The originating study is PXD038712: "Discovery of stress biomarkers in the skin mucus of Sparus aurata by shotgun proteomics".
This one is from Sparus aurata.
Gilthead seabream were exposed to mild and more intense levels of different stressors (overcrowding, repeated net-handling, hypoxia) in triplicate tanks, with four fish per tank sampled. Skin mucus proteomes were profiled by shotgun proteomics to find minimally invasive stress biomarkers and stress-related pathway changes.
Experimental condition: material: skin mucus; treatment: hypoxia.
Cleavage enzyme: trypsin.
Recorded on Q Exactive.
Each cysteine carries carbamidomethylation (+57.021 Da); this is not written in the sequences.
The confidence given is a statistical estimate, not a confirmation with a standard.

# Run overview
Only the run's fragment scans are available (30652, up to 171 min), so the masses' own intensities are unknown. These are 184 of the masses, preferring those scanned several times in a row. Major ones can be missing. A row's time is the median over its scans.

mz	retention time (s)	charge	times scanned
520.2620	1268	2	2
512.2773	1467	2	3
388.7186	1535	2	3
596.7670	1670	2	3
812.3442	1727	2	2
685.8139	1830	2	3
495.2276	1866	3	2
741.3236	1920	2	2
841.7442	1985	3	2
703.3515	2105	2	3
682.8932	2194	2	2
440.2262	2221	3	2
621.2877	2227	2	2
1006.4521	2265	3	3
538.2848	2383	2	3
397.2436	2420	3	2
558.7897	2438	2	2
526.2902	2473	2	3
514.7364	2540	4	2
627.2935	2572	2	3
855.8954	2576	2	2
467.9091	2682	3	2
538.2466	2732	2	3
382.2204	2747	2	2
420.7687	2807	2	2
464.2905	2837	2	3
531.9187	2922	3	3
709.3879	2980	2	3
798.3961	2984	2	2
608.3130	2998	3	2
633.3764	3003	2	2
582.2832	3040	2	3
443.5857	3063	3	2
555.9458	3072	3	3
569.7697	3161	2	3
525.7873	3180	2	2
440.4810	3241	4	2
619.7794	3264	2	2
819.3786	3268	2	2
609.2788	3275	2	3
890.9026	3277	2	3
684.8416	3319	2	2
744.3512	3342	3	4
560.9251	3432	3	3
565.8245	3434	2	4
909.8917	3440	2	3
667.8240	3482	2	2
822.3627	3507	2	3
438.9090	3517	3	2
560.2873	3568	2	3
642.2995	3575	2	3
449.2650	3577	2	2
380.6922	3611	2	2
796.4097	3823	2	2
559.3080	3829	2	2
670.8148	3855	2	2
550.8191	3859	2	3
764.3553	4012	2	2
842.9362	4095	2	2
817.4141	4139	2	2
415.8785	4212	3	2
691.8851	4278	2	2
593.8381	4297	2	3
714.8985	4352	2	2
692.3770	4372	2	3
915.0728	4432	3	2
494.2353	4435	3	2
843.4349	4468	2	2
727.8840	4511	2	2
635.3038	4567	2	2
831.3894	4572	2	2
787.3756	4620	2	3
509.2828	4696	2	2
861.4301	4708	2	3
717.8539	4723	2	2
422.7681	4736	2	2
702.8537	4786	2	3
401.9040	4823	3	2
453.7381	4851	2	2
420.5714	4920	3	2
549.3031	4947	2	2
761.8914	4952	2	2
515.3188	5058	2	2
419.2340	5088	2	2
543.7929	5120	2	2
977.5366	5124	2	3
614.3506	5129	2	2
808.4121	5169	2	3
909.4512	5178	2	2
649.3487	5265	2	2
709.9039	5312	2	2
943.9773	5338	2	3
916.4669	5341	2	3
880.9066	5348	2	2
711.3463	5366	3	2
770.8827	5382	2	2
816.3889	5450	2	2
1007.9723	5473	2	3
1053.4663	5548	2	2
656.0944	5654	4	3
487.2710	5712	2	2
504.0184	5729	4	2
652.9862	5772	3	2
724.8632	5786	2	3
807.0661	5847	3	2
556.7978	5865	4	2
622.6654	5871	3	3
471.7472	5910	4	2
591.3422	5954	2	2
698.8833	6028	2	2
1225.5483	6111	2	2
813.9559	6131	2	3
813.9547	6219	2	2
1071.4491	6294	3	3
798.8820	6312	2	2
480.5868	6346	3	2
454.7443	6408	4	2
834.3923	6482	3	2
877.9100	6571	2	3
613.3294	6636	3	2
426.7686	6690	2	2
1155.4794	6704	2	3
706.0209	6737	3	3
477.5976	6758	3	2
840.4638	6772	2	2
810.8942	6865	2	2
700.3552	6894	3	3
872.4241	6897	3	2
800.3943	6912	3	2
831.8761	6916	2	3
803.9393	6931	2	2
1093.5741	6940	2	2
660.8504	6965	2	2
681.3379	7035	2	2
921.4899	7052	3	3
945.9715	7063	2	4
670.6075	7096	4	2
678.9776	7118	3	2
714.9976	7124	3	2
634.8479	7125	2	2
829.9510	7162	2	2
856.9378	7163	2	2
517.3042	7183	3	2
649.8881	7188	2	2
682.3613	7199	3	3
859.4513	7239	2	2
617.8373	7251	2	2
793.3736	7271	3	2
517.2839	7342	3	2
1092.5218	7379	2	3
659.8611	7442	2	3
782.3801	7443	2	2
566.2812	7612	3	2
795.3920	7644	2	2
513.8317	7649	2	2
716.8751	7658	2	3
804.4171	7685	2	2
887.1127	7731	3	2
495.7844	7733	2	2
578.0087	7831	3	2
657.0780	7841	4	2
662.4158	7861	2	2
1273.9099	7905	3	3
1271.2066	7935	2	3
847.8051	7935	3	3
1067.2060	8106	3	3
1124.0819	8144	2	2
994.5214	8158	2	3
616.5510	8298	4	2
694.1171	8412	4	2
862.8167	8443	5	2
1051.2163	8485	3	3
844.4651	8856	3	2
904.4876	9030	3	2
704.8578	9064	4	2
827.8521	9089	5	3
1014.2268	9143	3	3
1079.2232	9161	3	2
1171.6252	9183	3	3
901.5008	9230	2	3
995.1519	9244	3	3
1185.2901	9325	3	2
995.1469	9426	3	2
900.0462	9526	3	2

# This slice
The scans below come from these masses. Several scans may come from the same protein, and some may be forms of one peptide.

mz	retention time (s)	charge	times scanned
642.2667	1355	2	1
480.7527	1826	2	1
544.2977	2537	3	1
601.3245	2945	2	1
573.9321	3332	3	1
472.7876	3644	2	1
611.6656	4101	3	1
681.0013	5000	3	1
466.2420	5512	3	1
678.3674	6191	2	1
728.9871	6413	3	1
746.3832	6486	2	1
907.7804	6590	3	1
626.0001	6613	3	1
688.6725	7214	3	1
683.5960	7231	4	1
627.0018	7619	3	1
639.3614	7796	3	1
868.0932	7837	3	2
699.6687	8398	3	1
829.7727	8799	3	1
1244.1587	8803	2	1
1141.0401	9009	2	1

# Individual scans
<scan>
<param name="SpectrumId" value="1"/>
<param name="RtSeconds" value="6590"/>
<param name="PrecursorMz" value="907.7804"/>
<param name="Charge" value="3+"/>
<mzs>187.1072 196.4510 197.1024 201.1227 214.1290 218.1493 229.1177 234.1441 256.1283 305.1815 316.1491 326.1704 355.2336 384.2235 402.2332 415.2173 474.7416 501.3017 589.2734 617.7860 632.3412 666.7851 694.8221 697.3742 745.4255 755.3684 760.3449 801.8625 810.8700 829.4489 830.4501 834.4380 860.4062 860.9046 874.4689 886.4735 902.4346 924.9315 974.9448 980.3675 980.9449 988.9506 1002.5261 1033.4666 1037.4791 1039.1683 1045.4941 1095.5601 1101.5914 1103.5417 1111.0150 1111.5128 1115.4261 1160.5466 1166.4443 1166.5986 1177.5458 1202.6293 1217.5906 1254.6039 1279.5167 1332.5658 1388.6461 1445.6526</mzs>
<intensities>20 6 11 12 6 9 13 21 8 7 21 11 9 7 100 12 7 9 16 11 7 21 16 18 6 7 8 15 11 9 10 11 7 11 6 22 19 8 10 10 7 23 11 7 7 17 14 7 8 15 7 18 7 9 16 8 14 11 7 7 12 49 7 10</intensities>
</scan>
Top candidate: GRPAPAFHNNDGPGMTVQEIMVPASK (secure)
Source protein: Far upstream element (FUSE) binding protein 1 (FUBP1, A0A671VBD4)
Peaks accounted for: 197.1024 = b2-NH3 | 201.1227 = int(TV) | 214.1290 = b2 | 234.1441 = y2 | 256.1283 = int(PAS) | 305.1815 = y3 | 384.2235 = y4-H2O | 402.2332 = y4 | 474.7416 = b9²⁺ | 501.3017 = y5 | 589.2734 = b11²⁺ | 617.7860 = b12²⁺ | 632.3412 = y6 | 694.8221 = b14²⁺ | 697.3742 = b7 | 745.4255 = y7 | 760.3449 = b15²⁺ | 801.8625 = b16-H2O²⁺ | 810.8700 = b16²⁺ | 834.4380 = b8 | 860.4062 = b17²⁺ | 860.9046 = b17²⁺ isotope | 874.4689 = y8 | 988.9506 = b19²⁺ | 1002.5261 = y9 | 1045.4941 = b20²⁺ | 1101.5914 = y10 | 1111.0150 = b21²⁺ | 1111.5128 = b21²⁺ isotope | 1160.5466 = b22²⁺ | 1177.5458 = b11 | 1202.6293 = y11 | 1254.6039 = y24²⁺ | 1388.6461 = b14
Probably mixed in: MDKEETMDWILPSDYDHAEAEAK (3+, m/z 908.73): 218.1493 = y2 | 755.3684 = y7 | 980.3675 = b8 | 1166.4443 = b9 | 1332.5658 = y12 | 1445.6526 = y13

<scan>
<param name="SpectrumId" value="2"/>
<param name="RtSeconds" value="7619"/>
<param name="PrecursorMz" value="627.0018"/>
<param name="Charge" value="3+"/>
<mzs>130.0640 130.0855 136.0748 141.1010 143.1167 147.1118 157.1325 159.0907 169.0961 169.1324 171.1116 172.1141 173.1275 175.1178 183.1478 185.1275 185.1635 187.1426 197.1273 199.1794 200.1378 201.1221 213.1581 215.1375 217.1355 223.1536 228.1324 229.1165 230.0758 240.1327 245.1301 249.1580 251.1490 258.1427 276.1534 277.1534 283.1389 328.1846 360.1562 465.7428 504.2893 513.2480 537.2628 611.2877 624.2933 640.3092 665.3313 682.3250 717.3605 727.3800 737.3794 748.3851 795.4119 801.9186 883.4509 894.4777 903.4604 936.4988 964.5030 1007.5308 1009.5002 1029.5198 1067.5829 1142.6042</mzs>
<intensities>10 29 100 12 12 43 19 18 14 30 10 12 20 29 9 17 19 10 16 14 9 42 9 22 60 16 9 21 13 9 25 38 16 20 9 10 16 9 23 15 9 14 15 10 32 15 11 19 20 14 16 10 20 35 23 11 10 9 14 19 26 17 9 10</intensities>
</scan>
Top candidate: IYARPWQGGLLSGGFEK (secure)
Source protein: Pyruvate dehydrogenase phosphatase regulatory subunit, mitochondrial (PDPR, A0A671Y7L7)
Peaks accounted for: 130.0855 = y1-NH3 | 136.0748 = Imm-Y | 147.1118 = y1 | 159.0907 = Imm-W | 228.1324 = int(GGL) | 249.1580 = a2 | 258.1427 = y2-H2O | 276.1534 = y2 | 277.1534 = b2 | 504.2893 = b4 | 537.2628 = y5 | 624.2933 = y6 | 737.3794 = y7 | 801.9186 = y15²⁺ | 883.4509 = y16²⁺ | 964.5030 = y10 | 1029.5198 = b9 | 1142.6042 = b10

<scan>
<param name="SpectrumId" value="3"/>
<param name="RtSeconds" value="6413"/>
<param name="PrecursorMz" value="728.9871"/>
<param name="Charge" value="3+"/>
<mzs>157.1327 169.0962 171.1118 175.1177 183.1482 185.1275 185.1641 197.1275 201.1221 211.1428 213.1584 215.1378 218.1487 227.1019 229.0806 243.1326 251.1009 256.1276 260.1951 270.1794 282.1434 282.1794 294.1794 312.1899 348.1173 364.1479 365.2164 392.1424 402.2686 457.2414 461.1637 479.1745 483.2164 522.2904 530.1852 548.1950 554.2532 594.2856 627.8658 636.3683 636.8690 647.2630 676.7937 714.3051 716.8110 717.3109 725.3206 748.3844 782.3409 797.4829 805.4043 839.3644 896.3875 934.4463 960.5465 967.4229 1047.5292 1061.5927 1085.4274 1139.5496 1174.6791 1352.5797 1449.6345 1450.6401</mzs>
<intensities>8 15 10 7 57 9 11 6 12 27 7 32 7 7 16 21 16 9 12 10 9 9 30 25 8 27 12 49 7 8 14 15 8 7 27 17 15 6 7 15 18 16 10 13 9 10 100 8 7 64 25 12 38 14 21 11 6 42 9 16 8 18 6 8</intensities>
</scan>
Top candidate: (ac)-ADYSSVAPPSSNAGGGMNDAFK (secure)
Source protein: Far upstream element (FUSE) binding protein 1 (FUBP1, A0A671VBD4)
Peaks accounted for: 229.0806 = b2 | 282.1434 = int(PPS) | 294.1794 = y2 | 364.1479 = a3 | 365.2164 = y3 | 392.1424 = b3 | 461.1637 = b4-H2O | 479.1745 = b4 | 483.2164 = int(PPSSN) | 548.1950 = b5-H2O | 554.2532 = int(PPSSNA) | 594.2856 = y5 | 647.2630 = b6-H2O | 676.7937 = y14²⁺ | 716.8110 = y15-NH3²⁺ | 717.3109 = y15-NH3²⁺ isotope | 725.3206 = y6 | 782.3409 = y7 | 839.3644 = y8 | 896.3875 = y9 | 967.4229 = y10 | 1352.5797 = y14 | 1449.6345 = y15 | 1450.6401 = y15 isotope
Probably mixed in: IEGDVKGPEVDIEGPEFDIK (3+, m/z 729.37): 243.1326 = b2 | 260.1951 = y2 | 522.2904 = y4 | 748.3844 = y6 | 805.4043 = y7 | 934.4463 = y8 | 1047.5292 = y9 | 1139.5496 = b11

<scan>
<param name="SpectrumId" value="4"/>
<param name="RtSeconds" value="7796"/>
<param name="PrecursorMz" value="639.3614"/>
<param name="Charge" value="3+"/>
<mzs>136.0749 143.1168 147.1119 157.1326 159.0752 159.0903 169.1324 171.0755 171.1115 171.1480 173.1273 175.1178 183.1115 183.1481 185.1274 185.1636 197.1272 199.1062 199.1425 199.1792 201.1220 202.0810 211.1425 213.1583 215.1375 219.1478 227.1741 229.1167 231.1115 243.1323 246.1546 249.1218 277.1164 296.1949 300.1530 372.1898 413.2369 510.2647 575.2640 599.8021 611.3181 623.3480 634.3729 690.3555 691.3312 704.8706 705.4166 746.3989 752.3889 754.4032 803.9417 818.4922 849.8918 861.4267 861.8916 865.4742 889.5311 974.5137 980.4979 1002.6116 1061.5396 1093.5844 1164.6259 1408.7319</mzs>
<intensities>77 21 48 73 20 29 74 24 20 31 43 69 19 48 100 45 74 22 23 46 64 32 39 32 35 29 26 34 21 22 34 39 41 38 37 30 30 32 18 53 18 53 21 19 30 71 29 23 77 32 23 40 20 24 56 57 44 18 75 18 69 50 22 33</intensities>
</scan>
Top candidate: LPVVVPLHSLDEETLVR (probable)
Source protein: ATP-dependent clpX-like chaperone, mitochondrial (CLPX, A0A671V6I4)
Peaks accounted for: 175.1178 = y1 | 183.1481 = a2 | 211.1425 = b2 | 599.8021 = y10²⁺ | 704.8706 = y12²⁺ | 746.3989 = y6 | 754.4032 = y13²⁺ | 803.9417 = y14²⁺ | 861.4267 = y7 | 974.5137 = y8 | 1061.5396 = y9 | 1408.7319 = y12

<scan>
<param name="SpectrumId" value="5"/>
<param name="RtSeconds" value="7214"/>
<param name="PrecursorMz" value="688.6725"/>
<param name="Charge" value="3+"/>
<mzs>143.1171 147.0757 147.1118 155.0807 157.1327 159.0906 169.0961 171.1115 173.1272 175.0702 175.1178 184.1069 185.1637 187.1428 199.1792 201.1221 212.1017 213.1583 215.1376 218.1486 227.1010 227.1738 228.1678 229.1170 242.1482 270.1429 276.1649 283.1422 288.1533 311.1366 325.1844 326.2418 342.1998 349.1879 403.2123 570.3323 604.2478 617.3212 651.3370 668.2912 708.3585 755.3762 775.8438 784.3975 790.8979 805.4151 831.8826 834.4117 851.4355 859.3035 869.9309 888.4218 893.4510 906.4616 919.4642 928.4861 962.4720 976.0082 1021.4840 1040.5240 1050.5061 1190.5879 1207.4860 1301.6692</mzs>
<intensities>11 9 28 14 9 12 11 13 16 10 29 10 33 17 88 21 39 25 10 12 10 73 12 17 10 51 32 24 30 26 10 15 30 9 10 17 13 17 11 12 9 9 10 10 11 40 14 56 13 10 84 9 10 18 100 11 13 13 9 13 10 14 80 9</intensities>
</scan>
Top candidate: SSILLDVKPWDDETDMAK isolated at M+1 (probable)
Source protein: Elongation factor 1-beta (EEF1B2, A0A671YXD7)
Peaks accounted for: 147.0757 = a2 | 147.1118 = y1 | 159.0906 = Imm-W | 175.0702 = b2 | 201.1221 = y2-NH3 | 218.1486 = y2 | 270.1429 = b3-H2O | 288.1533 = b3 | 342.1998 = int(LLD) | 349.1879 = y3 | 604.2478 = y10²⁺ | 668.2912 = y11²⁺ | 831.8826 = y14²⁺ | 888.4218 = y15²⁺ | 1207.4860 = y10

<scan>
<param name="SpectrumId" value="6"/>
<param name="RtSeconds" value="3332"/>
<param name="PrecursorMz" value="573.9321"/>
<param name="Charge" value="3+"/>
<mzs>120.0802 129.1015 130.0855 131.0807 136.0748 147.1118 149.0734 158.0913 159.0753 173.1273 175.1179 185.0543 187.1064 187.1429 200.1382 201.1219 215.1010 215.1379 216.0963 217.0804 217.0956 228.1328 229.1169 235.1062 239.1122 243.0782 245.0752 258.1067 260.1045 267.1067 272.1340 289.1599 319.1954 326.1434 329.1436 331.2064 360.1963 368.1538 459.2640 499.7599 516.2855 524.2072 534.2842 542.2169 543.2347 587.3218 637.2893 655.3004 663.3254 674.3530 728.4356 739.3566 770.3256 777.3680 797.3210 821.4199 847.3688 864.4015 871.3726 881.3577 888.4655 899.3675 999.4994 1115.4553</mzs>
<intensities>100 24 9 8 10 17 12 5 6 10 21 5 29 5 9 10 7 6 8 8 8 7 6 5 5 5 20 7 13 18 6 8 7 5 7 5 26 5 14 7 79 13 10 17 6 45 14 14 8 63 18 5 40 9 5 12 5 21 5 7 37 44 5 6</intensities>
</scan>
Top candidate: HETSSIDEFSAGVANR (probable)
Source protein: Glutamine synthetase (GLUL, A0A671V013)
Peaks accounted for: 120.0802 = Imm-F | 131.0807 = int(SA-CO) | 158.0913 = y1-NH3 | 159.0753 = int(SA) | 173.1273 = int(SI-CO) | 175.1179 = y1 | 201.1219 = int(SI) | 216.0963 = int(SAG) | 217.0804 = int(DE-CO) | 217.0956 = int(FS-H2O) | 228.1328 = int(AGV) | 229.1169 = int(ID) | 235.1062 = int(FS) | 239.1122 = a2 | 245.0752 = int(DE) | 267.1067 = b2 | 272.1340 = y2-NH3 | 289.1599 = y2 | 360.1963 = y3 | 368.1538 = b3 | 459.2640 = y4 | 516.2855 = y5 | 524.2072 = b5-H2O | 542.2169 = b5 | 587.3218 = y6 | 637.2893 = b6-H2O | 655.3004 = b6 | 674.3530 = y7 | 770.3256 = b7 | 821.4199 = y8 | 871.3726 = a8 | 881.3577 = b8-H2O | 899.3675 = b8 | 1115.4553 = b10-H2O
Probably mixed in: DVQEALTVSNESQTAK (3+, m/z 573.95): 147.1118 = y1 | 215.1010 = b2 | 319.1954 = y3 | 534.2842 = y5 | 543.2347 = b5 | 663.3254 = y6 | 777.3680 = y7 | 864.4015 = y8

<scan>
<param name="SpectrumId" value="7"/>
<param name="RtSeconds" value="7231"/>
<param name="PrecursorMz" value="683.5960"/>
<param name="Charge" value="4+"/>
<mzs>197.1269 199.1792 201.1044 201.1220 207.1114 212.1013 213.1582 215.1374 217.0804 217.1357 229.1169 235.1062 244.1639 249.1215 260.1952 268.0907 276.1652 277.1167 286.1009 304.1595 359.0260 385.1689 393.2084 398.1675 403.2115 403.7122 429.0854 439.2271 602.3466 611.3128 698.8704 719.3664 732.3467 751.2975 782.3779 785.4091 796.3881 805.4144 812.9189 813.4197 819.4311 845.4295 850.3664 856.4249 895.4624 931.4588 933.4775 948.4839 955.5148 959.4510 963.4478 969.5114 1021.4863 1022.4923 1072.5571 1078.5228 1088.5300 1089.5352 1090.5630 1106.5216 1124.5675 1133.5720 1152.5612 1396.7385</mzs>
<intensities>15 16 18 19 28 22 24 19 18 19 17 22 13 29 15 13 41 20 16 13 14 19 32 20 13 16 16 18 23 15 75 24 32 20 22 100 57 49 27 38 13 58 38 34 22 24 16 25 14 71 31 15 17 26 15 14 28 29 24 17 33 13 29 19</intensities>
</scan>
Top candidate: RPLEDAGGYFPMPNLNIDQPETKK isolated at M+1 (probable)
Source protein: Far upstream element (FUSE) binding protein 1 (FUBP1, A0A671VBD4)
Peaks accounted for: 439.2271 = int(PNLN) | 602.3466 = y5 | 611.3128 = b5 | 698.8704 = y12²⁺ | 796.3881 = b8 | 812.9189 = y14²⁺ | 813.4197 = y14²⁺ isotope | 845.4295 = y7 | 931.4588 = a9 | 959.4510 = b9 | 1072.5571 = y9 | 1078.5228 = a10 | 1106.5216 = b10 | 1396.7385 = y12

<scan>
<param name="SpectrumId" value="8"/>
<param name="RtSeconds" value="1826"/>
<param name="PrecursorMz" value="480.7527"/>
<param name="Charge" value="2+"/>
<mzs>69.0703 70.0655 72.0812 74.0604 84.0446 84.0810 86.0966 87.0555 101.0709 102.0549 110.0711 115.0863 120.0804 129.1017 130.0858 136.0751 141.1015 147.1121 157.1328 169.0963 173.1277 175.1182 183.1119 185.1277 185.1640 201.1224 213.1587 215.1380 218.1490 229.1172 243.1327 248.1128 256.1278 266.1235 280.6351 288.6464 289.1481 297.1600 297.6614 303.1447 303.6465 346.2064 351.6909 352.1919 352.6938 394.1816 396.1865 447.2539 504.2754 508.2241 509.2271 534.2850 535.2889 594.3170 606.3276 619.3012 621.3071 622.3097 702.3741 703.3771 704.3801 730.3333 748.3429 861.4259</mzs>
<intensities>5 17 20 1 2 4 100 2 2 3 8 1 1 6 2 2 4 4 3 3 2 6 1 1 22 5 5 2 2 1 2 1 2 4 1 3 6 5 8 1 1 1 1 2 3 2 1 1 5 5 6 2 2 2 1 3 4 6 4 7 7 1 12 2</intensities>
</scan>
Top candidate: VIEDSIER (secure)
Source protein: Glutamine synthetase (GLUL, A0A671V013)
Peaks accounted for: 72.0812 = Imm-V | 84.0446 = Imm-E-H2O | 86.0966 = Imm-L/I | 102.0549 = Imm-E | 173.1277 = int(SI-CO) | 175.1182 = y1 | 183.1119 = int(SI-H2O) | 185.1640 = a2 | 201.1224 = int(SI) | 213.1587 = b2 | 215.1380 = int(IE-CO) | 243.1327 = int(IE) | 504.2754 = y4 | 619.3012 = y5 | 730.3333 = y6-H2O | 748.3429 = y6 | 861.4259 = y7
Probably mixed in: GAHQNIIPASTGAAK (3+, m/z 479.26): 147.1121 = y1 | 218.1490 = y2 | 266.1235 = b3 | 346.2064 = y4 | 394.1816 = b4 | 447.2539 = y5 | 508.2241 = b5 | 534.2850 = y6 | 621.3071 = b6 | 702.3741 = y8

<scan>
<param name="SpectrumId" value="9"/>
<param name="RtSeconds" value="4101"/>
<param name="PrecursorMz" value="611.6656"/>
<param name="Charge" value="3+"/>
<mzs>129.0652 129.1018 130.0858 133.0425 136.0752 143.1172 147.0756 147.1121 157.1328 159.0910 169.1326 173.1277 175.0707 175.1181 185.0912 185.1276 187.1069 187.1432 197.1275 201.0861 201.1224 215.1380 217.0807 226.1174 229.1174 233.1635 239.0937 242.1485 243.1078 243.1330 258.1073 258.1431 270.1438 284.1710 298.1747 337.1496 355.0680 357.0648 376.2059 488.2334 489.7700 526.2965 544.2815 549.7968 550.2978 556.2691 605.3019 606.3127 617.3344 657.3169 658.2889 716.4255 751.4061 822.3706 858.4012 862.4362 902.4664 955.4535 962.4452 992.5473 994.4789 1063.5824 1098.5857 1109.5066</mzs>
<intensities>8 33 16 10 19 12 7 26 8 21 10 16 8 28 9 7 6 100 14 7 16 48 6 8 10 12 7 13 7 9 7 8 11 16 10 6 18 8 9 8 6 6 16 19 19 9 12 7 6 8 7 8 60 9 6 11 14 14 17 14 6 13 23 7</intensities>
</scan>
Top candidate: TLAEQNLALQPQLEHK (secure)
Source protein: VPS37B subunit of ESCRT-I b (VPS37B, A0A671W6T6)
Peaks accounted for: 129.1018 = y1-H2O | 130.0858 = y1-NH3 | 147.1121 = y1 | 187.1432 = a2 | 197.1275 = b2-H2O | 215.1380 = b2 | 284.1710 = y2 | 376.2059 = y6²⁺ | 526.2965 = y4 | 605.3019 = int(PQLEH) | 657.3169 = b6 | 751.4061 = y6 | 862.4362 = y7-NH3 | 992.5473 = y8 | 1063.5824 = y9

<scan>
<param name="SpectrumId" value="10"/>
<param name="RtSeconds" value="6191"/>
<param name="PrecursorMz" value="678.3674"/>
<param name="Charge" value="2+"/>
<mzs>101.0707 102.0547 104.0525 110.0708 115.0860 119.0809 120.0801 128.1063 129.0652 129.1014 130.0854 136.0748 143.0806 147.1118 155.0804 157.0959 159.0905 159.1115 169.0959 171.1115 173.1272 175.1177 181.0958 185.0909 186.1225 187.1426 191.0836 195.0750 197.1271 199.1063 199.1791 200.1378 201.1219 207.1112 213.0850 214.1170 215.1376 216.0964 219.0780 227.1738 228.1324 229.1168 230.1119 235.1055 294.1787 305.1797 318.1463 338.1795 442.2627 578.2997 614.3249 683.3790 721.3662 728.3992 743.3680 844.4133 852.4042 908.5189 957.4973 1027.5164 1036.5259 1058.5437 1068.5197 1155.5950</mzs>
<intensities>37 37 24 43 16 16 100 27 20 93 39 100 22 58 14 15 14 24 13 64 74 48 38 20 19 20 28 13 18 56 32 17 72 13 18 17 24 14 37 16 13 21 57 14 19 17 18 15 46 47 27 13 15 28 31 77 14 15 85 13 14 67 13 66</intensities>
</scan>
Top candidate: VTPTLTEYLYR (probable)
Source protein: Vitamin K-dependent protein C (LOC115567220, A0A671WK41)
Peaks accounted for: 102.0547 = Imm-E | 136.0748 = Imm-Y | 173.1272 = a2 | 175.1177 = y1 | 201.1219 = b2 | 338.1795 = y2 | 578.2997 = y9²⁺ | 614.3249 = y4 | 743.3680 = y5 | 844.4133 = y6 | 957.4973 = y7 | 1058.5437 = y8 | 1155.5950 = y9

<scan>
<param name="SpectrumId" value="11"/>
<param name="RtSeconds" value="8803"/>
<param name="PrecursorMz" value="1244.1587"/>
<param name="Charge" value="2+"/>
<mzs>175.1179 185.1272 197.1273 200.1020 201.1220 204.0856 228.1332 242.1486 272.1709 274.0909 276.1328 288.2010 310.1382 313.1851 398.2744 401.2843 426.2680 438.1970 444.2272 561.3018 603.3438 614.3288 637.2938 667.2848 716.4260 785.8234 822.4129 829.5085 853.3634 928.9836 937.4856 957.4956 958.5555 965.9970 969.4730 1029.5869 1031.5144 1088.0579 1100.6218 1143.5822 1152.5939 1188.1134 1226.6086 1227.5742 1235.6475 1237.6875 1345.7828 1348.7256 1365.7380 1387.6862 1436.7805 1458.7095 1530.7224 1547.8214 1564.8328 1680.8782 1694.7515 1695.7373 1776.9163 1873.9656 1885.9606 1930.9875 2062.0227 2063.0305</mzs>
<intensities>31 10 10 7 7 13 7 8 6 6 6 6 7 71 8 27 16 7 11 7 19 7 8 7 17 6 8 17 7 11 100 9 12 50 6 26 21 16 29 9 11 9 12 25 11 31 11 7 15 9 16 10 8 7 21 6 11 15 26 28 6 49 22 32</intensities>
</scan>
Top candidate: IAQIMGPPDQAQHAAEIISDLLR (secure)
Source protein: Far upstream element (FUSE) binding protein 1 (FUBP1, A0A671VBD4)
Peaks accounted for: 175.1179 = y1 | 185.1272 = b2 | 200.1020 = int(AQ) | 201.1220 = int(IS) | 242.1486 = int(QI) | 288.2010 = y2 | 310.1382 = int(PPD) | 313.1851 = b3 | 398.2744 = a4 | 401.2843 = y3 | 426.2680 = b4 | 438.1970 = int(PPDQ) | 444.2272 = int(AQIM) | 603.3438 = y5 | 614.3288 = b6 | 637.2938 = int(PPDQAQ) | 716.4260 = y6 | 829.5085 = y7 | 937.4856 = y17²⁺ | 958.5555 = y8 | 965.9970 = y18²⁺ | 1029.5869 = y9 | 1031.5144 = y19²⁺ | 1088.0579 = y20²⁺ | 1100.6218 = y10 | 1143.5822 = y21-NH3²⁺ | 1237.6875 = y11 | 1365.7380 = y12 | 1436.7805 = y13 | 1458.7095 = b14 | 1564.8328 = y14 | 1776.9163 = y16 | 1873.9656 = y17 | 1930.9875 = y18 | 2062.0227 = y19 | 2063.0305 = y19 isotope

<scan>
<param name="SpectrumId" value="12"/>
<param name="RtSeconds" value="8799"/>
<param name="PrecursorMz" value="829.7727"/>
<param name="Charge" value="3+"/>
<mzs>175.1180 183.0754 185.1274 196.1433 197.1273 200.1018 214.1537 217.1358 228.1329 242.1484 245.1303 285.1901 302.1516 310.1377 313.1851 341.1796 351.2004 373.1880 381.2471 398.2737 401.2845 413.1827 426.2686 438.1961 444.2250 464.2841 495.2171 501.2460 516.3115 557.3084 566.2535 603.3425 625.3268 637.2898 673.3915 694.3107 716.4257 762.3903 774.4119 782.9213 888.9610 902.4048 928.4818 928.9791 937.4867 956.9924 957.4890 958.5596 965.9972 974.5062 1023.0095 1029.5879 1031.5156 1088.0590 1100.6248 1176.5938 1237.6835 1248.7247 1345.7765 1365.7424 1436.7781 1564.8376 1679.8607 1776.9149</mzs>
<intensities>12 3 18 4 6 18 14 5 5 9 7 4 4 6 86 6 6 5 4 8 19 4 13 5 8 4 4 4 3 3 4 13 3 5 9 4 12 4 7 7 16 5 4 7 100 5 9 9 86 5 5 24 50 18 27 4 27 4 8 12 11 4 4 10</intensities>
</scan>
The same neutral mass as scan 11, at another charge and at about the same time. Recurring here: that scan's y12, y13, y14, y16, y17²⁺, y18²⁺, y19²⁺ and y20²⁺.
Top candidate: IAQIMGPPDQAQHAAEIISDLLR (secure)
Source protein: Far upstream element (FUSE) binding protein 1 (FUBP1, A0A671VBD4)
Peaks accounted for: 175.1180 = y1 | 185.1274 = b2 | 200.1018 = int(AQ) | 214.1537 = int(QI-CO) | 217.1358 = int(IM-CO) | 242.1484 = int(QI) | 245.1303 = int(IM) | 285.1901 = a3 | 302.1516 = int(IMG) | 310.1377 = int(PPD) | 313.1851 = b3 | 373.1880 = int(QIM) | 398.2737 = a4 | 401.2845 = y3 | 426.2686 = b4 | 438.1961 = int(PPDQ) | 444.2250 = int(AQIM) | 516.3115 = y4 | 557.3084 = b5 | 603.3425 = y5 | 637.2898 = int(PPDQAQ) | 716.4257 = y6 | 774.4119 = y14-NH3²⁺ | 782.9213 = y14²⁺ | 888.9610 = y16²⁺ | 928.4818 = y17-H2O²⁺ | 928.9791 = y17-NH3²⁺ | 937.4867 = y17²⁺ | 956.9924 = y18-H2O²⁺ | 957.4890 = y18-NH3²⁺ | 958.5596 = y8 | 965.9972 = y18²⁺ | 1023.0095 = y19-NH3²⁺ | 1029.5879 = y9 | 1031.5156 = y19²⁺ | 1088.0590 = y20²⁺ | 1100.6248 = y10 | 1237.6835 = y11 | 1365.7424 = y12 | 1436.7781 = y13 | 1564.8376 = y14 | 1679.8607 = y15 | 1776.9149 = y16

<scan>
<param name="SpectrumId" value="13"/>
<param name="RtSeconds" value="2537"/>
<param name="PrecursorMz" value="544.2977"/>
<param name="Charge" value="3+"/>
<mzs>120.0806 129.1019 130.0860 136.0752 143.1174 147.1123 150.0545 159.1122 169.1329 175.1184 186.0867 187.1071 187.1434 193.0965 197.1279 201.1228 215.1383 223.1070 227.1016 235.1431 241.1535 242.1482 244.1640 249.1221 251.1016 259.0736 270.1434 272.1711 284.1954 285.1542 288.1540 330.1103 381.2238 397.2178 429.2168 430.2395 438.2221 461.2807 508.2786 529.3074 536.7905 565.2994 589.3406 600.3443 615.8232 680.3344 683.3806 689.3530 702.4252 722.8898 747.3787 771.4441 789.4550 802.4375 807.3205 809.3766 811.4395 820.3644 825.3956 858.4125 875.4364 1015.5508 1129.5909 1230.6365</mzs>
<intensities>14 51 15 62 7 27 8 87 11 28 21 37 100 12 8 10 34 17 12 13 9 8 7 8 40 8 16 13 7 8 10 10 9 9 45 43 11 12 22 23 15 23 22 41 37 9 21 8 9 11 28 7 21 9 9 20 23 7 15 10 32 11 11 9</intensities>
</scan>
Top candidate: SVTLTGGPESIQSAKR (secure)
Source protein: Far upstream element (FUSE) binding protein 1 (FUBP1, A0A671VBD4)
Peaks accounted for: 159.1122 = a2 | 175.1184 = y1 | 187.1071 = b2 | 270.1434 = b3-H2O | 288.1540 = b3 | 461.2807 = y4 | 508.2786 = y9²⁺ | 536.7905 = y10²⁺ | 565.2994 = y11²⁺ | 589.3406 = y5 | 615.8232 = y12²⁺ | 702.4252 = y6 | 722.8898 = y14²⁺ | 771.4441 = y7-H2O | 789.4550 = y7 | 1015.5508 = y9 | 1129.5909 = y11 | 1230.6365 = y12
Probably mixed in: TLQM(ox)AVSAPR (2+, m/z 545.29): 215.1383 = b2 | 272.1711 = y2 | 430.2395 = y4 | 529.3074 = y5 | 600.3443 = y6 | 747.3787 = y7 | 875.4364 = y8

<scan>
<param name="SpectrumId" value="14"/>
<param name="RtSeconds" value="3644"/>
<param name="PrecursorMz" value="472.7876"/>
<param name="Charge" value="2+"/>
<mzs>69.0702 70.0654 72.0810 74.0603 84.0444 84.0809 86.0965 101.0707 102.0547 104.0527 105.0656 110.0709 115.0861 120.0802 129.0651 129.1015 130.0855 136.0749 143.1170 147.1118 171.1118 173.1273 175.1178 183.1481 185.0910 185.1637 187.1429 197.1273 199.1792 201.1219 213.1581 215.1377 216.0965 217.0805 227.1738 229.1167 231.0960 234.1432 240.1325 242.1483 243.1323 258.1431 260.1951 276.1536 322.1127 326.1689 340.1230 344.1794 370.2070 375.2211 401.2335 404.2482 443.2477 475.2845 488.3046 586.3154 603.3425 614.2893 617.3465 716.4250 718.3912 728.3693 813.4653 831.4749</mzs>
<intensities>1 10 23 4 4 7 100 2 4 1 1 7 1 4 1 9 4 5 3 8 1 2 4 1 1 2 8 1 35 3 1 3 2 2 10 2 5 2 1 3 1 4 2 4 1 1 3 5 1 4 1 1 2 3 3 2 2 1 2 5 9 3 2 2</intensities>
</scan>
Top candidate: LLTEIVEK (secure)
Source protein: Far upstream element (FUSE) binding protein 1 (FUBP1, A0A671VBD4)
Peaks accounted for: 72.0810 = Imm-V | 74.0603 = Imm-T | 84.0444 = Imm-E-H2O | 84.0809 = Imm-K-NH3 | 86.0965 = Imm-L/I | 102.0547 = Imm-E | 129.1015 = y1-H2O | 130.0855 = y1-NH3 | 147.1118 = y1 | 185.1637 = int(IV-CO) | 187.1429 = int(LT-CO) | 197.1273 = int(LT-H2O) | 199.1792 = a2 | 201.1219 = int(VE-CO) | 213.1581 = int(IV) | 215.1377 = int(LT) | 227.1738 = b2 | 229.1167 = int(VE) | 231.0960 = int(TE) | 243.1323 = int(EI) | 258.1431 = y2-H2O | 276.1536 = y2 | 326.1689 = int(LTE-H2O) | 344.1794 = int(LTE) | 375.2211 = y3 | 443.2477 = int(TEIV) | 488.3046 = y4 | 617.3465 = y5 | 718.3912 = y6 | 813.4653 = y7-H2O | 831.4749 = y7

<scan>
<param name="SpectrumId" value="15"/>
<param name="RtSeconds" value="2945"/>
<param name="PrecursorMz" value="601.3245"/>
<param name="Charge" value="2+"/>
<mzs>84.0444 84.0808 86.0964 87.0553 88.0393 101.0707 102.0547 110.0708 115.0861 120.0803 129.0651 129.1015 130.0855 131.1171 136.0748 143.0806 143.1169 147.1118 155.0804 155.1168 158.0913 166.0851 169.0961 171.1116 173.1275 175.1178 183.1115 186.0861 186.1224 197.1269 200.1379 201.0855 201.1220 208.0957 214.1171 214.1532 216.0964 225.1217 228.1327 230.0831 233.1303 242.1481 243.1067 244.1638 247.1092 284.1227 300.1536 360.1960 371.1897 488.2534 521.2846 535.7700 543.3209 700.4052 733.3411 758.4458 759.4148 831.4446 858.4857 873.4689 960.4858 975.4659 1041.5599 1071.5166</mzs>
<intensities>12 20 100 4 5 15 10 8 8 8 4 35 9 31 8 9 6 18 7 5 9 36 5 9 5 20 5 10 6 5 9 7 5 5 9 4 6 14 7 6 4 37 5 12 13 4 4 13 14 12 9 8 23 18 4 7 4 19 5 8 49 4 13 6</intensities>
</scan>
Top candidate: LQEMVLQGQR (secure)
Source protein: VPS37B subunit of ESCRT-I b (VPS37B, A0A671W6T6)
Peaks accounted for: 84.0444 = Imm-E-H2O | 86.0964 = Imm-L/I | 101.0707 = Imm-Q | 102.0547 = Imm-E | 158.0913 = y1-NH3 | 175.1178 = y1 | 186.0861 = int(QG) | 214.1532 = a2 | 225.1217 = b2-NH3 | 242.1481 = b2 | 360.1960 = y3 | 371.1897 = b3 | 488.2534 = y4 | 535.7700 = y9-H2O²⁺ | 700.4052 = y6 | 831.4446 = y7 | 960.4858 = y8 | 1071.5166 = y9-NH3

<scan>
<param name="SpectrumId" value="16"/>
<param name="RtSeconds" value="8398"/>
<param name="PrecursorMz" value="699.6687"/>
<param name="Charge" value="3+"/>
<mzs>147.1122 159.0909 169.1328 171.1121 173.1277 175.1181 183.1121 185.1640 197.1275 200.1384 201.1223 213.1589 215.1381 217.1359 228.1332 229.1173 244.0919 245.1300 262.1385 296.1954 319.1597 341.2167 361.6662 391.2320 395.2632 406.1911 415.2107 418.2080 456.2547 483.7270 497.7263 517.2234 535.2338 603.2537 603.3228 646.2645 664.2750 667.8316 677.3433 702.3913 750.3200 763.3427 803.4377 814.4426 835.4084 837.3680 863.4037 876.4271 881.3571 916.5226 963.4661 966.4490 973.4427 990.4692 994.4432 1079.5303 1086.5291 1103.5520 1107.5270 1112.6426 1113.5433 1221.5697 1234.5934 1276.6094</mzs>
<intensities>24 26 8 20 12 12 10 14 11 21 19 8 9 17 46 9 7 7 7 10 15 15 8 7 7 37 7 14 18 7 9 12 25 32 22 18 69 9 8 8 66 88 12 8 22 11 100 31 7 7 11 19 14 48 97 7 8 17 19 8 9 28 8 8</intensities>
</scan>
Top candidate: MAREDFIMLNLVEESGDK (secure)
Source protein: Anterior gradient 1 (agr1, A0A671VTW1)
Peaks accounted for: 147.1122 = y1 | 185.1640 = int(LV-CO) | 201.1223 = int(VE-CO) | 213.1589 = int(LV) | 217.1359 = int(IM-CO) | 229.1173 = int(VE) | 245.1300 = int(IM) | 262.1385 = y2 | 319.1597 = y3 | 406.1911 = y4 | 497.7263 = b8²⁺ | 517.2234 = y5-H2O | 535.2338 = y5 | 603.2537 = b5 | 646.2645 = y6-H2O | 664.2750 = y6 | 667.8316 = b11²⁺ | 750.3200 = b6 | 763.3427 = y7 | 835.4084 = a7 | 863.4037 = b7 | 876.4271 = y8 | 966.4490 = a8 | 973.4427 = y9-NH3 | 990.4692 = y9 | 994.4432 = b8 | 1079.5303 = a9 | 1086.5291 = y10-NH3 | 1103.5520 = y10 | 1107.5270 = b9 | 1221.5697 = b10 | 1234.5934 = y11
Probably mixed in: GIGIENVHYLNDGLWHMK (3+, m/z 699.35): 171.1121 = b2 | 228.1332 = b3 | 341.2167 = b4 | 415.2107 = y3 | 1113.5433 = y9 | 1276.6094 = y10

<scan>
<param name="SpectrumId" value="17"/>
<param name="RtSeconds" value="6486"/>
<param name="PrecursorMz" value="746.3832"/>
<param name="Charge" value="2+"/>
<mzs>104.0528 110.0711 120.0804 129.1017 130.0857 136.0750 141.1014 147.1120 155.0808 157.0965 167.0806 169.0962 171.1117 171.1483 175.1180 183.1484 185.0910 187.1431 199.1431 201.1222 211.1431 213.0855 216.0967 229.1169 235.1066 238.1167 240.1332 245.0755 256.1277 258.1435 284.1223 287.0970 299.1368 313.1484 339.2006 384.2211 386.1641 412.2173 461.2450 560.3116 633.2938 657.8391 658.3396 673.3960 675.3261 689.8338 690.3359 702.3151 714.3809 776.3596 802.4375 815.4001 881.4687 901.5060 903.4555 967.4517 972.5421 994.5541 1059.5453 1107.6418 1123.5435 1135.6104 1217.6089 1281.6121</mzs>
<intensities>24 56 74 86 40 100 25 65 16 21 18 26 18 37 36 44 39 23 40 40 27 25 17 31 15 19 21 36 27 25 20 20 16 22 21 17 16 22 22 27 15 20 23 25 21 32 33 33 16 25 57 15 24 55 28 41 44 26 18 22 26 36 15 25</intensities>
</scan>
Top candidate: LPSAGVGDMVM(ox)ATVK (uncertain); else LPSAGVGDM(ox)VMATVK (outside chance)
Source protein: Large ribosomal subunit protein uL14 (RPL23, A0A671UMH9)
Fragments explained for the leading candidate: 104.0528 = Imm-M | 129.1017 = y1-H2O | 130.0857 = y1-NH3 | 147.1120 = y1 | 183.1484 = a2 | 211.1431 = b2 | 657.8391 = y14-CH4SO²⁺ | 658.3396 = y14-CH4SO²⁺ isotope | 689.8338 = y14²⁺ | 690.3359 = y14²⁺ isotope | 714.3809 = p-CH4SO²⁺ | 903.4555 = y9-CH4SO | 967.4517 = y9 | 1059.5453 = y11-CH4SO | 1123.5435 = y11 | 1217.6089 = y13-CH4SO | 1281.6121 = y13

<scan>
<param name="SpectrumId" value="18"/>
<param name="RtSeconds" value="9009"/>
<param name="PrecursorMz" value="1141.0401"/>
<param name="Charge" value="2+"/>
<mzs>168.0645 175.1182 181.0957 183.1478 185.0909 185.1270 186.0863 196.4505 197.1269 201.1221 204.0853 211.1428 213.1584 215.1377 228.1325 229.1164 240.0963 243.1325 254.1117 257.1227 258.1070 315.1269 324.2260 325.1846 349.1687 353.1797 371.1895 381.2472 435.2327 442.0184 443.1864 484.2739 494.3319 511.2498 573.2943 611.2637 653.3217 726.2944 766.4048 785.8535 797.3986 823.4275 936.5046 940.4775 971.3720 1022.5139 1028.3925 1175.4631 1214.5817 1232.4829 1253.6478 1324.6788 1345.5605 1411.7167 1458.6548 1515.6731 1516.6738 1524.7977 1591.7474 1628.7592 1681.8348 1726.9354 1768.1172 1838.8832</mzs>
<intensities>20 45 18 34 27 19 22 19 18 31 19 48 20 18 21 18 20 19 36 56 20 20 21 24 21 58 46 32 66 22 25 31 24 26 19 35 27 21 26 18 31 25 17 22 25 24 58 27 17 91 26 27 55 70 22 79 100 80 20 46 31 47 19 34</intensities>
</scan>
Top candidate: AGQADPLLGLLGFGGGMDFDSDK (secure)
Source protein: NAD-dependent protein deacetylase (SIRT2, A0A1P7XN06)
Peaks accounted for: 240.0963 = b3-NH3 | 257.1227 = b3 | 315.1269 = int(QAD) | 324.2260 = int(PLL) | 349.1687 = y3 | 381.2472 = int(PLLG) | 443.1864 = b5 | 494.3319 = int(PLLGL) | 611.2637 = y5 | 653.3217 = b7 | 726.2944 = y6 | 766.4048 = b8 | 823.4275 = b9 | 936.5046 = b10 | 971.3720 = y9 | 1028.3925 = y10 | 1175.4631 = y11 | 1232.4829 = y12 | 1345.5605 = y13 | 1458.6548 = y14 | 1515.6731 = y15 | 1516.6738 = y15 isotope | 1628.7592 = y16 | 1838.8832 = y18

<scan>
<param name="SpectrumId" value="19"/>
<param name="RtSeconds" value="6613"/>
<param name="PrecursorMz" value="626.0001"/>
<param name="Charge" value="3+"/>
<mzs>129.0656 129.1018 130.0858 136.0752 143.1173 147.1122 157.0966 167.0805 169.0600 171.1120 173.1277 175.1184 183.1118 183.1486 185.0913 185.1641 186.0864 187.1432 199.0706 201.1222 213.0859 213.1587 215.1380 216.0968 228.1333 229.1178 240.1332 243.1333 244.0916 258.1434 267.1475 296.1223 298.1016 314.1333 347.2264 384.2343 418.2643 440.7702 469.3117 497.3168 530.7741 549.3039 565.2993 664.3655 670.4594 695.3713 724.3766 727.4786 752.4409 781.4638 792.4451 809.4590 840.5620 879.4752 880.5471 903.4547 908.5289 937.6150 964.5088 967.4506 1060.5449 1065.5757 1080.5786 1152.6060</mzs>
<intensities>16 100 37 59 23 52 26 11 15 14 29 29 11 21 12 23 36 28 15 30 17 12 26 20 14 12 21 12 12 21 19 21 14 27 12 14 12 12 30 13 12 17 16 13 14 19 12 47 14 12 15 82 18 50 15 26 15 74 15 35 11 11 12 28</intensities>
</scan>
Top candidate: LNRLPSAGVGDMVM(ox)ATVK isolated at M+1 (probable); else LNRLPSAGVGDM(ox)VMATVK isolated at M+1 (outside chance)
Source protein: Large ribosomal subunit protein uL14 (RPL23, A0A671UMH9)
Fragments explained for the leading candidate: 129.1018 = y1-H2O | 130.0858 = y1-NH3 | 147.1122 = y1 | 201.1222 = y4-NH3²⁺ | 216.0968 = int(SAG) | 228.1333 = b2 | 347.2264 = y3 | 384.2343 = b3 | 418.2643 = y4 | 497.3168 = b4 | 565.2993 = y5 | 664.3655 = y6 | 752.4409 = b7 | 781.4638 = a8 | 809.4590 = b8 | 903.4547 = y9-CH4SO | 908.5289 = b9 | 967.4506 = y9 | 1080.5786 = b11

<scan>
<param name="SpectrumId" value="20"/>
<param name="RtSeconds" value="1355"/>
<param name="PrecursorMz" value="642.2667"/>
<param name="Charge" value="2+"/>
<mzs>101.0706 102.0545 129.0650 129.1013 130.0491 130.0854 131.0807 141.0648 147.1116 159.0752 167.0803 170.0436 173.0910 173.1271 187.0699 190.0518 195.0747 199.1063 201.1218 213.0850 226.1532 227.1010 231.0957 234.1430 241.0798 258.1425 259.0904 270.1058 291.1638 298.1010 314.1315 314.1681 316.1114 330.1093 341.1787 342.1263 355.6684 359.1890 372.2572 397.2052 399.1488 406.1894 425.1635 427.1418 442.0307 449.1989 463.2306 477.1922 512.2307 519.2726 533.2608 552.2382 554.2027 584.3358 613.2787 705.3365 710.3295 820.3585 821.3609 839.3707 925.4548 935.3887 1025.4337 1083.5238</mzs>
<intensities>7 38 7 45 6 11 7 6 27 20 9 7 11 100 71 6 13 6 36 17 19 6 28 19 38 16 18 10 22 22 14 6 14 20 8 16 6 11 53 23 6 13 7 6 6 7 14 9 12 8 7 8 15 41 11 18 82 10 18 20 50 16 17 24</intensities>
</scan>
Top candidate: EEGEEPTDYSK (secure)
Source protein: Glutamine synthetase (GLUL, A0A671V013)
Peaks accounted for: 102.0545 = a1 | 129.1013 = y1-H2O | 130.0854 = y1-NH3 | 147.1116 = y1 | 231.0957 = a2 | 234.1430 = y2 | 241.0798 = b2-H2O | 259.0904 = b2 | 298.1010 = b3-H2O | 314.1315 = int(PTD) | 316.1114 = b3 | 355.6684 = y6²⁺ | 397.2052 = y3 | 427.1418 = b4-H2O | 477.1922 = int(PTDY) | 512.2307 = y4 | 613.2787 = y5 | 710.3295 = y6 | 821.3609 = y7-H2O | 839.3707 = y7 | 1025.4337 = y9

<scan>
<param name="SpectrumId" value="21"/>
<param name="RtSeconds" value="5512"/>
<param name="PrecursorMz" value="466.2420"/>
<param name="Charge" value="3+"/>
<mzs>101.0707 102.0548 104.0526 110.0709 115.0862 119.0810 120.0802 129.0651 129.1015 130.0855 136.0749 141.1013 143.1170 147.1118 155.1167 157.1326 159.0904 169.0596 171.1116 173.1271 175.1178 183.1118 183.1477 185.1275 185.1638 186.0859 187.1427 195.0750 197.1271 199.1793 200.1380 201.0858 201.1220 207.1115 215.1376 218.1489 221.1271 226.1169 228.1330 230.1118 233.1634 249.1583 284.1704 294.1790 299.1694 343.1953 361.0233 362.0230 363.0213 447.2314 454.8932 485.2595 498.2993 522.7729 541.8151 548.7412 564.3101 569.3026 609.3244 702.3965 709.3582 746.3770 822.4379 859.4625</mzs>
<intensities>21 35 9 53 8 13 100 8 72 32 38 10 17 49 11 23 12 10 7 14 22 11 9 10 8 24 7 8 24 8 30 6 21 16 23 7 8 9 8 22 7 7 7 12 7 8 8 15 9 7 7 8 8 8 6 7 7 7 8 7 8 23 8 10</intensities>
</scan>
Top candidate: no reliable match

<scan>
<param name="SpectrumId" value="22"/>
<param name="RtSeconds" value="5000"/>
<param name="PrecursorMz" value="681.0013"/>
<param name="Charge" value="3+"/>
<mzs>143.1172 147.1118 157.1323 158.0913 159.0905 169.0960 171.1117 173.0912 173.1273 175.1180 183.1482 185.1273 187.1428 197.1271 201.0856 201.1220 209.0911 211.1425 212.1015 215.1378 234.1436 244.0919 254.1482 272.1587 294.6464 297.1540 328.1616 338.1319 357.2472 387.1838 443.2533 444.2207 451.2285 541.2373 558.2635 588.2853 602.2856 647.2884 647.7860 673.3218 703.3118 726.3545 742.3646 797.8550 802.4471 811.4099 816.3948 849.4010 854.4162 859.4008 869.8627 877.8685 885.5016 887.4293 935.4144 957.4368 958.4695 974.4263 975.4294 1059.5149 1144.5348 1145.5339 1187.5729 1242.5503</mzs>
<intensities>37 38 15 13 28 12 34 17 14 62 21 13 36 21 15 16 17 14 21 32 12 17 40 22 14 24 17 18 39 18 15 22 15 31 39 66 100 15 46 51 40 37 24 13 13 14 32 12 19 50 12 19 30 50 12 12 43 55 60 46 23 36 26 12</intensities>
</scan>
Top candidate: KWENPAQQTAALDHFER (secure)
Source protein: cAMP-dependent protein kinase catalytic subunit alpha (prkacaa, A0A671YYW3)
Peaks accounted for: 158.0913 = b2²⁺ | 159.0905 = Imm-W | 175.1180 = y1 | 294.6464 = y4²⁺ | 297.1540 = int(PAQ) | 328.1616 = b5²⁺ | 444.2207 = b3 | 451.2285 = y3 | 541.2373 = b4-NH3 | 558.2635 = b4 | 588.2853 = y4 | 703.3118 = y5 | 726.3545 = b6 | 742.3646 = y13²⁺ | 816.3948 = y6 | 854.4162 = b7 | 887.4293 = y7 | 958.4695 = y8 | 1059.5149 = y9 | 1187.5729 = y10

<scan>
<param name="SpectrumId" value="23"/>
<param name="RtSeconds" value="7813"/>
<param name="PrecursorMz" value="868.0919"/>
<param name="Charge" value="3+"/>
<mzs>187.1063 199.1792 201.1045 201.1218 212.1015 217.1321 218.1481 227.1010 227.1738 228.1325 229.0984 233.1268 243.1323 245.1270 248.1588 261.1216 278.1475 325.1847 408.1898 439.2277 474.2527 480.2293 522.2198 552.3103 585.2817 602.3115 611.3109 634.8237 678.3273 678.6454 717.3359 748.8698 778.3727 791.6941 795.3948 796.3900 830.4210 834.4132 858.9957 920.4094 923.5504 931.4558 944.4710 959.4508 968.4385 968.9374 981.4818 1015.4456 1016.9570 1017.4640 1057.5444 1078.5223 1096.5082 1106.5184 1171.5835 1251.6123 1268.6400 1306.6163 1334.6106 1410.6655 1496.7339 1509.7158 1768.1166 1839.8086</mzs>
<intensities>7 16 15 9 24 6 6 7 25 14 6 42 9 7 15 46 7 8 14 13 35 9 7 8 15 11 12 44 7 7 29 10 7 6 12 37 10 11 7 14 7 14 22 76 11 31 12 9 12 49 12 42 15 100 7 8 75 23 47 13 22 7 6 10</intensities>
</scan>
Top candidate: RPLEDAGGYFPMPNLNIDQPETK (secure)
Source protein: Far upstream element (FUSE) binding protein 1 (FUBP1, A0A671VBD4)
Peaks accounted for: 201.1045 = int(PM-CO) | 212.1015 = int(PN) | 217.1321 = int(FP-CO) | 227.1010 = int(PE) | 228.1325 = int(NL) | 229.0984 = int(PM) | 243.1323 = int(LE) | 245.1270 = int(FP) | 248.1588 = y2 | 325.1847 = int(PNL) | 408.1898 = int(YFP) | 439.2277 = int(PNLN) | 474.2527 = y4 | 480.2293 = b9²⁺ | 552.3103 = int(PNLNI) | 585.2817 = y5-NH3 | 602.3115 = y5 | 611.3109 = b5 | 634.8237 = y11²⁺ | 717.3359 = y6 | 748.8698 = y13²⁺ | 778.3727 = b8-H2O | 796.3900 = b8 | 830.4210 = y7 | 931.4558 = a9 | 944.4710 = y8 | 959.4508 = b9 | 1057.5444 = y9 | 1078.5223 = a10 | 1106.5184 = b10 | 1171.5835 = y10 | 1251.6123 = y11-NH3 | 1268.6400 = y11 | 1306.6163 = a12 | 1334.6106 = b12 | 1496.7339 = y13

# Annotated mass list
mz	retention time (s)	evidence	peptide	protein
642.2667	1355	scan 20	EEGEEPTDYSK	GLUL
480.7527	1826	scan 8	VIEDSIER	GLUL
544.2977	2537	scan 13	SVTLTGGPESIQSAKR	FUBP1
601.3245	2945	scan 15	LQEMVLQGQR	VPS37B
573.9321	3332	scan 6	HETSSIDEFSAGVANR	GLUL
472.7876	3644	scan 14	LLTEIVEK	FUBP1
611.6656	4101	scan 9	TLAEQNLALQPQLEHK	VPS37B
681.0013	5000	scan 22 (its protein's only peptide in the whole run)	KWENPAQQTAALDHFER	prkacaa (rests on one peptide)
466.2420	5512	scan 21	unknown	-
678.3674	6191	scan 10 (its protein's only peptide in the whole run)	VTPTLTEYLYR	Vitamin K-dependent protein C (A0A671WK41) (rests on one peptide)
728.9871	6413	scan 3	(ac)-ADYSSVAPPSSNAGGGMNDAFK	FUBP1
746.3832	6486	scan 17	LPSAGVGDMVM(ox)ATVK (site uncertain)	RPL23
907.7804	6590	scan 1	GRPAPAFHNNDGPGMTVQEIMVPASK	FUBP1
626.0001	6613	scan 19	LNRLPSAGVGDMVM(ox)ATVK isolated at M+1 (site uncertain)	RPL23
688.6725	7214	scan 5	SSILLDVKPWDDETDMAK isolated at M+1	EEF1B2
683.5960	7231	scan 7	RPLEDAGGYFPMPNLNIDQPETKK isolated at M+1	FUBP1
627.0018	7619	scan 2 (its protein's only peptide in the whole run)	IYARPWQGGLLSGGFEK	PDPR (rests on one peptide)
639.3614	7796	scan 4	LPVVVPLHSLDEETLVR	CLPX
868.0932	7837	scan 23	RPLEDAGGYFPMPNLNIDQPETK	FUBP1
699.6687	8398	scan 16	MAREDFIMLNLVEESGDK	agr1
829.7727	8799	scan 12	IAQIMGPPDQAQHAAEIISDLLR	FUBP1
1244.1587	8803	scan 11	IAQIMGPPDQAQHAAEIISDLLR	FUBP1
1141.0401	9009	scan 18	AGQADPLLGLLGFGGGMDFDSDK	SIRT2

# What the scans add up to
- Scans 1, 3, 7, 11, 12, 13, 14 and 23: 7 peptides of Far upstream element (FUSE) binding protein 1 (FUBP1, A0A671VBD4). These scans cover residues 2-23, 56-79, 145-194 and 323-345 of its 679 residues.
- Scans 6, 8 and 20: 3 peptides of Glutamine synthetase (GLUL, A0A671V013). These scans cover residues 292-299, 327-342 and 386-396 of its 396 residues.
- Scans 9 and 15: 2 peptides of VPS37B subunit of ESCRT-I b (VPS37B, A0A671W6T6). These scans cover residues 52-67 and 157-166 of its 286 residues.
- Scans 17 and 19: 2 peptides of Large ribosomal subunit protein uL14 (RPL23, A0A671UMH9). These scans cover residues 53-70 of its 144 residues.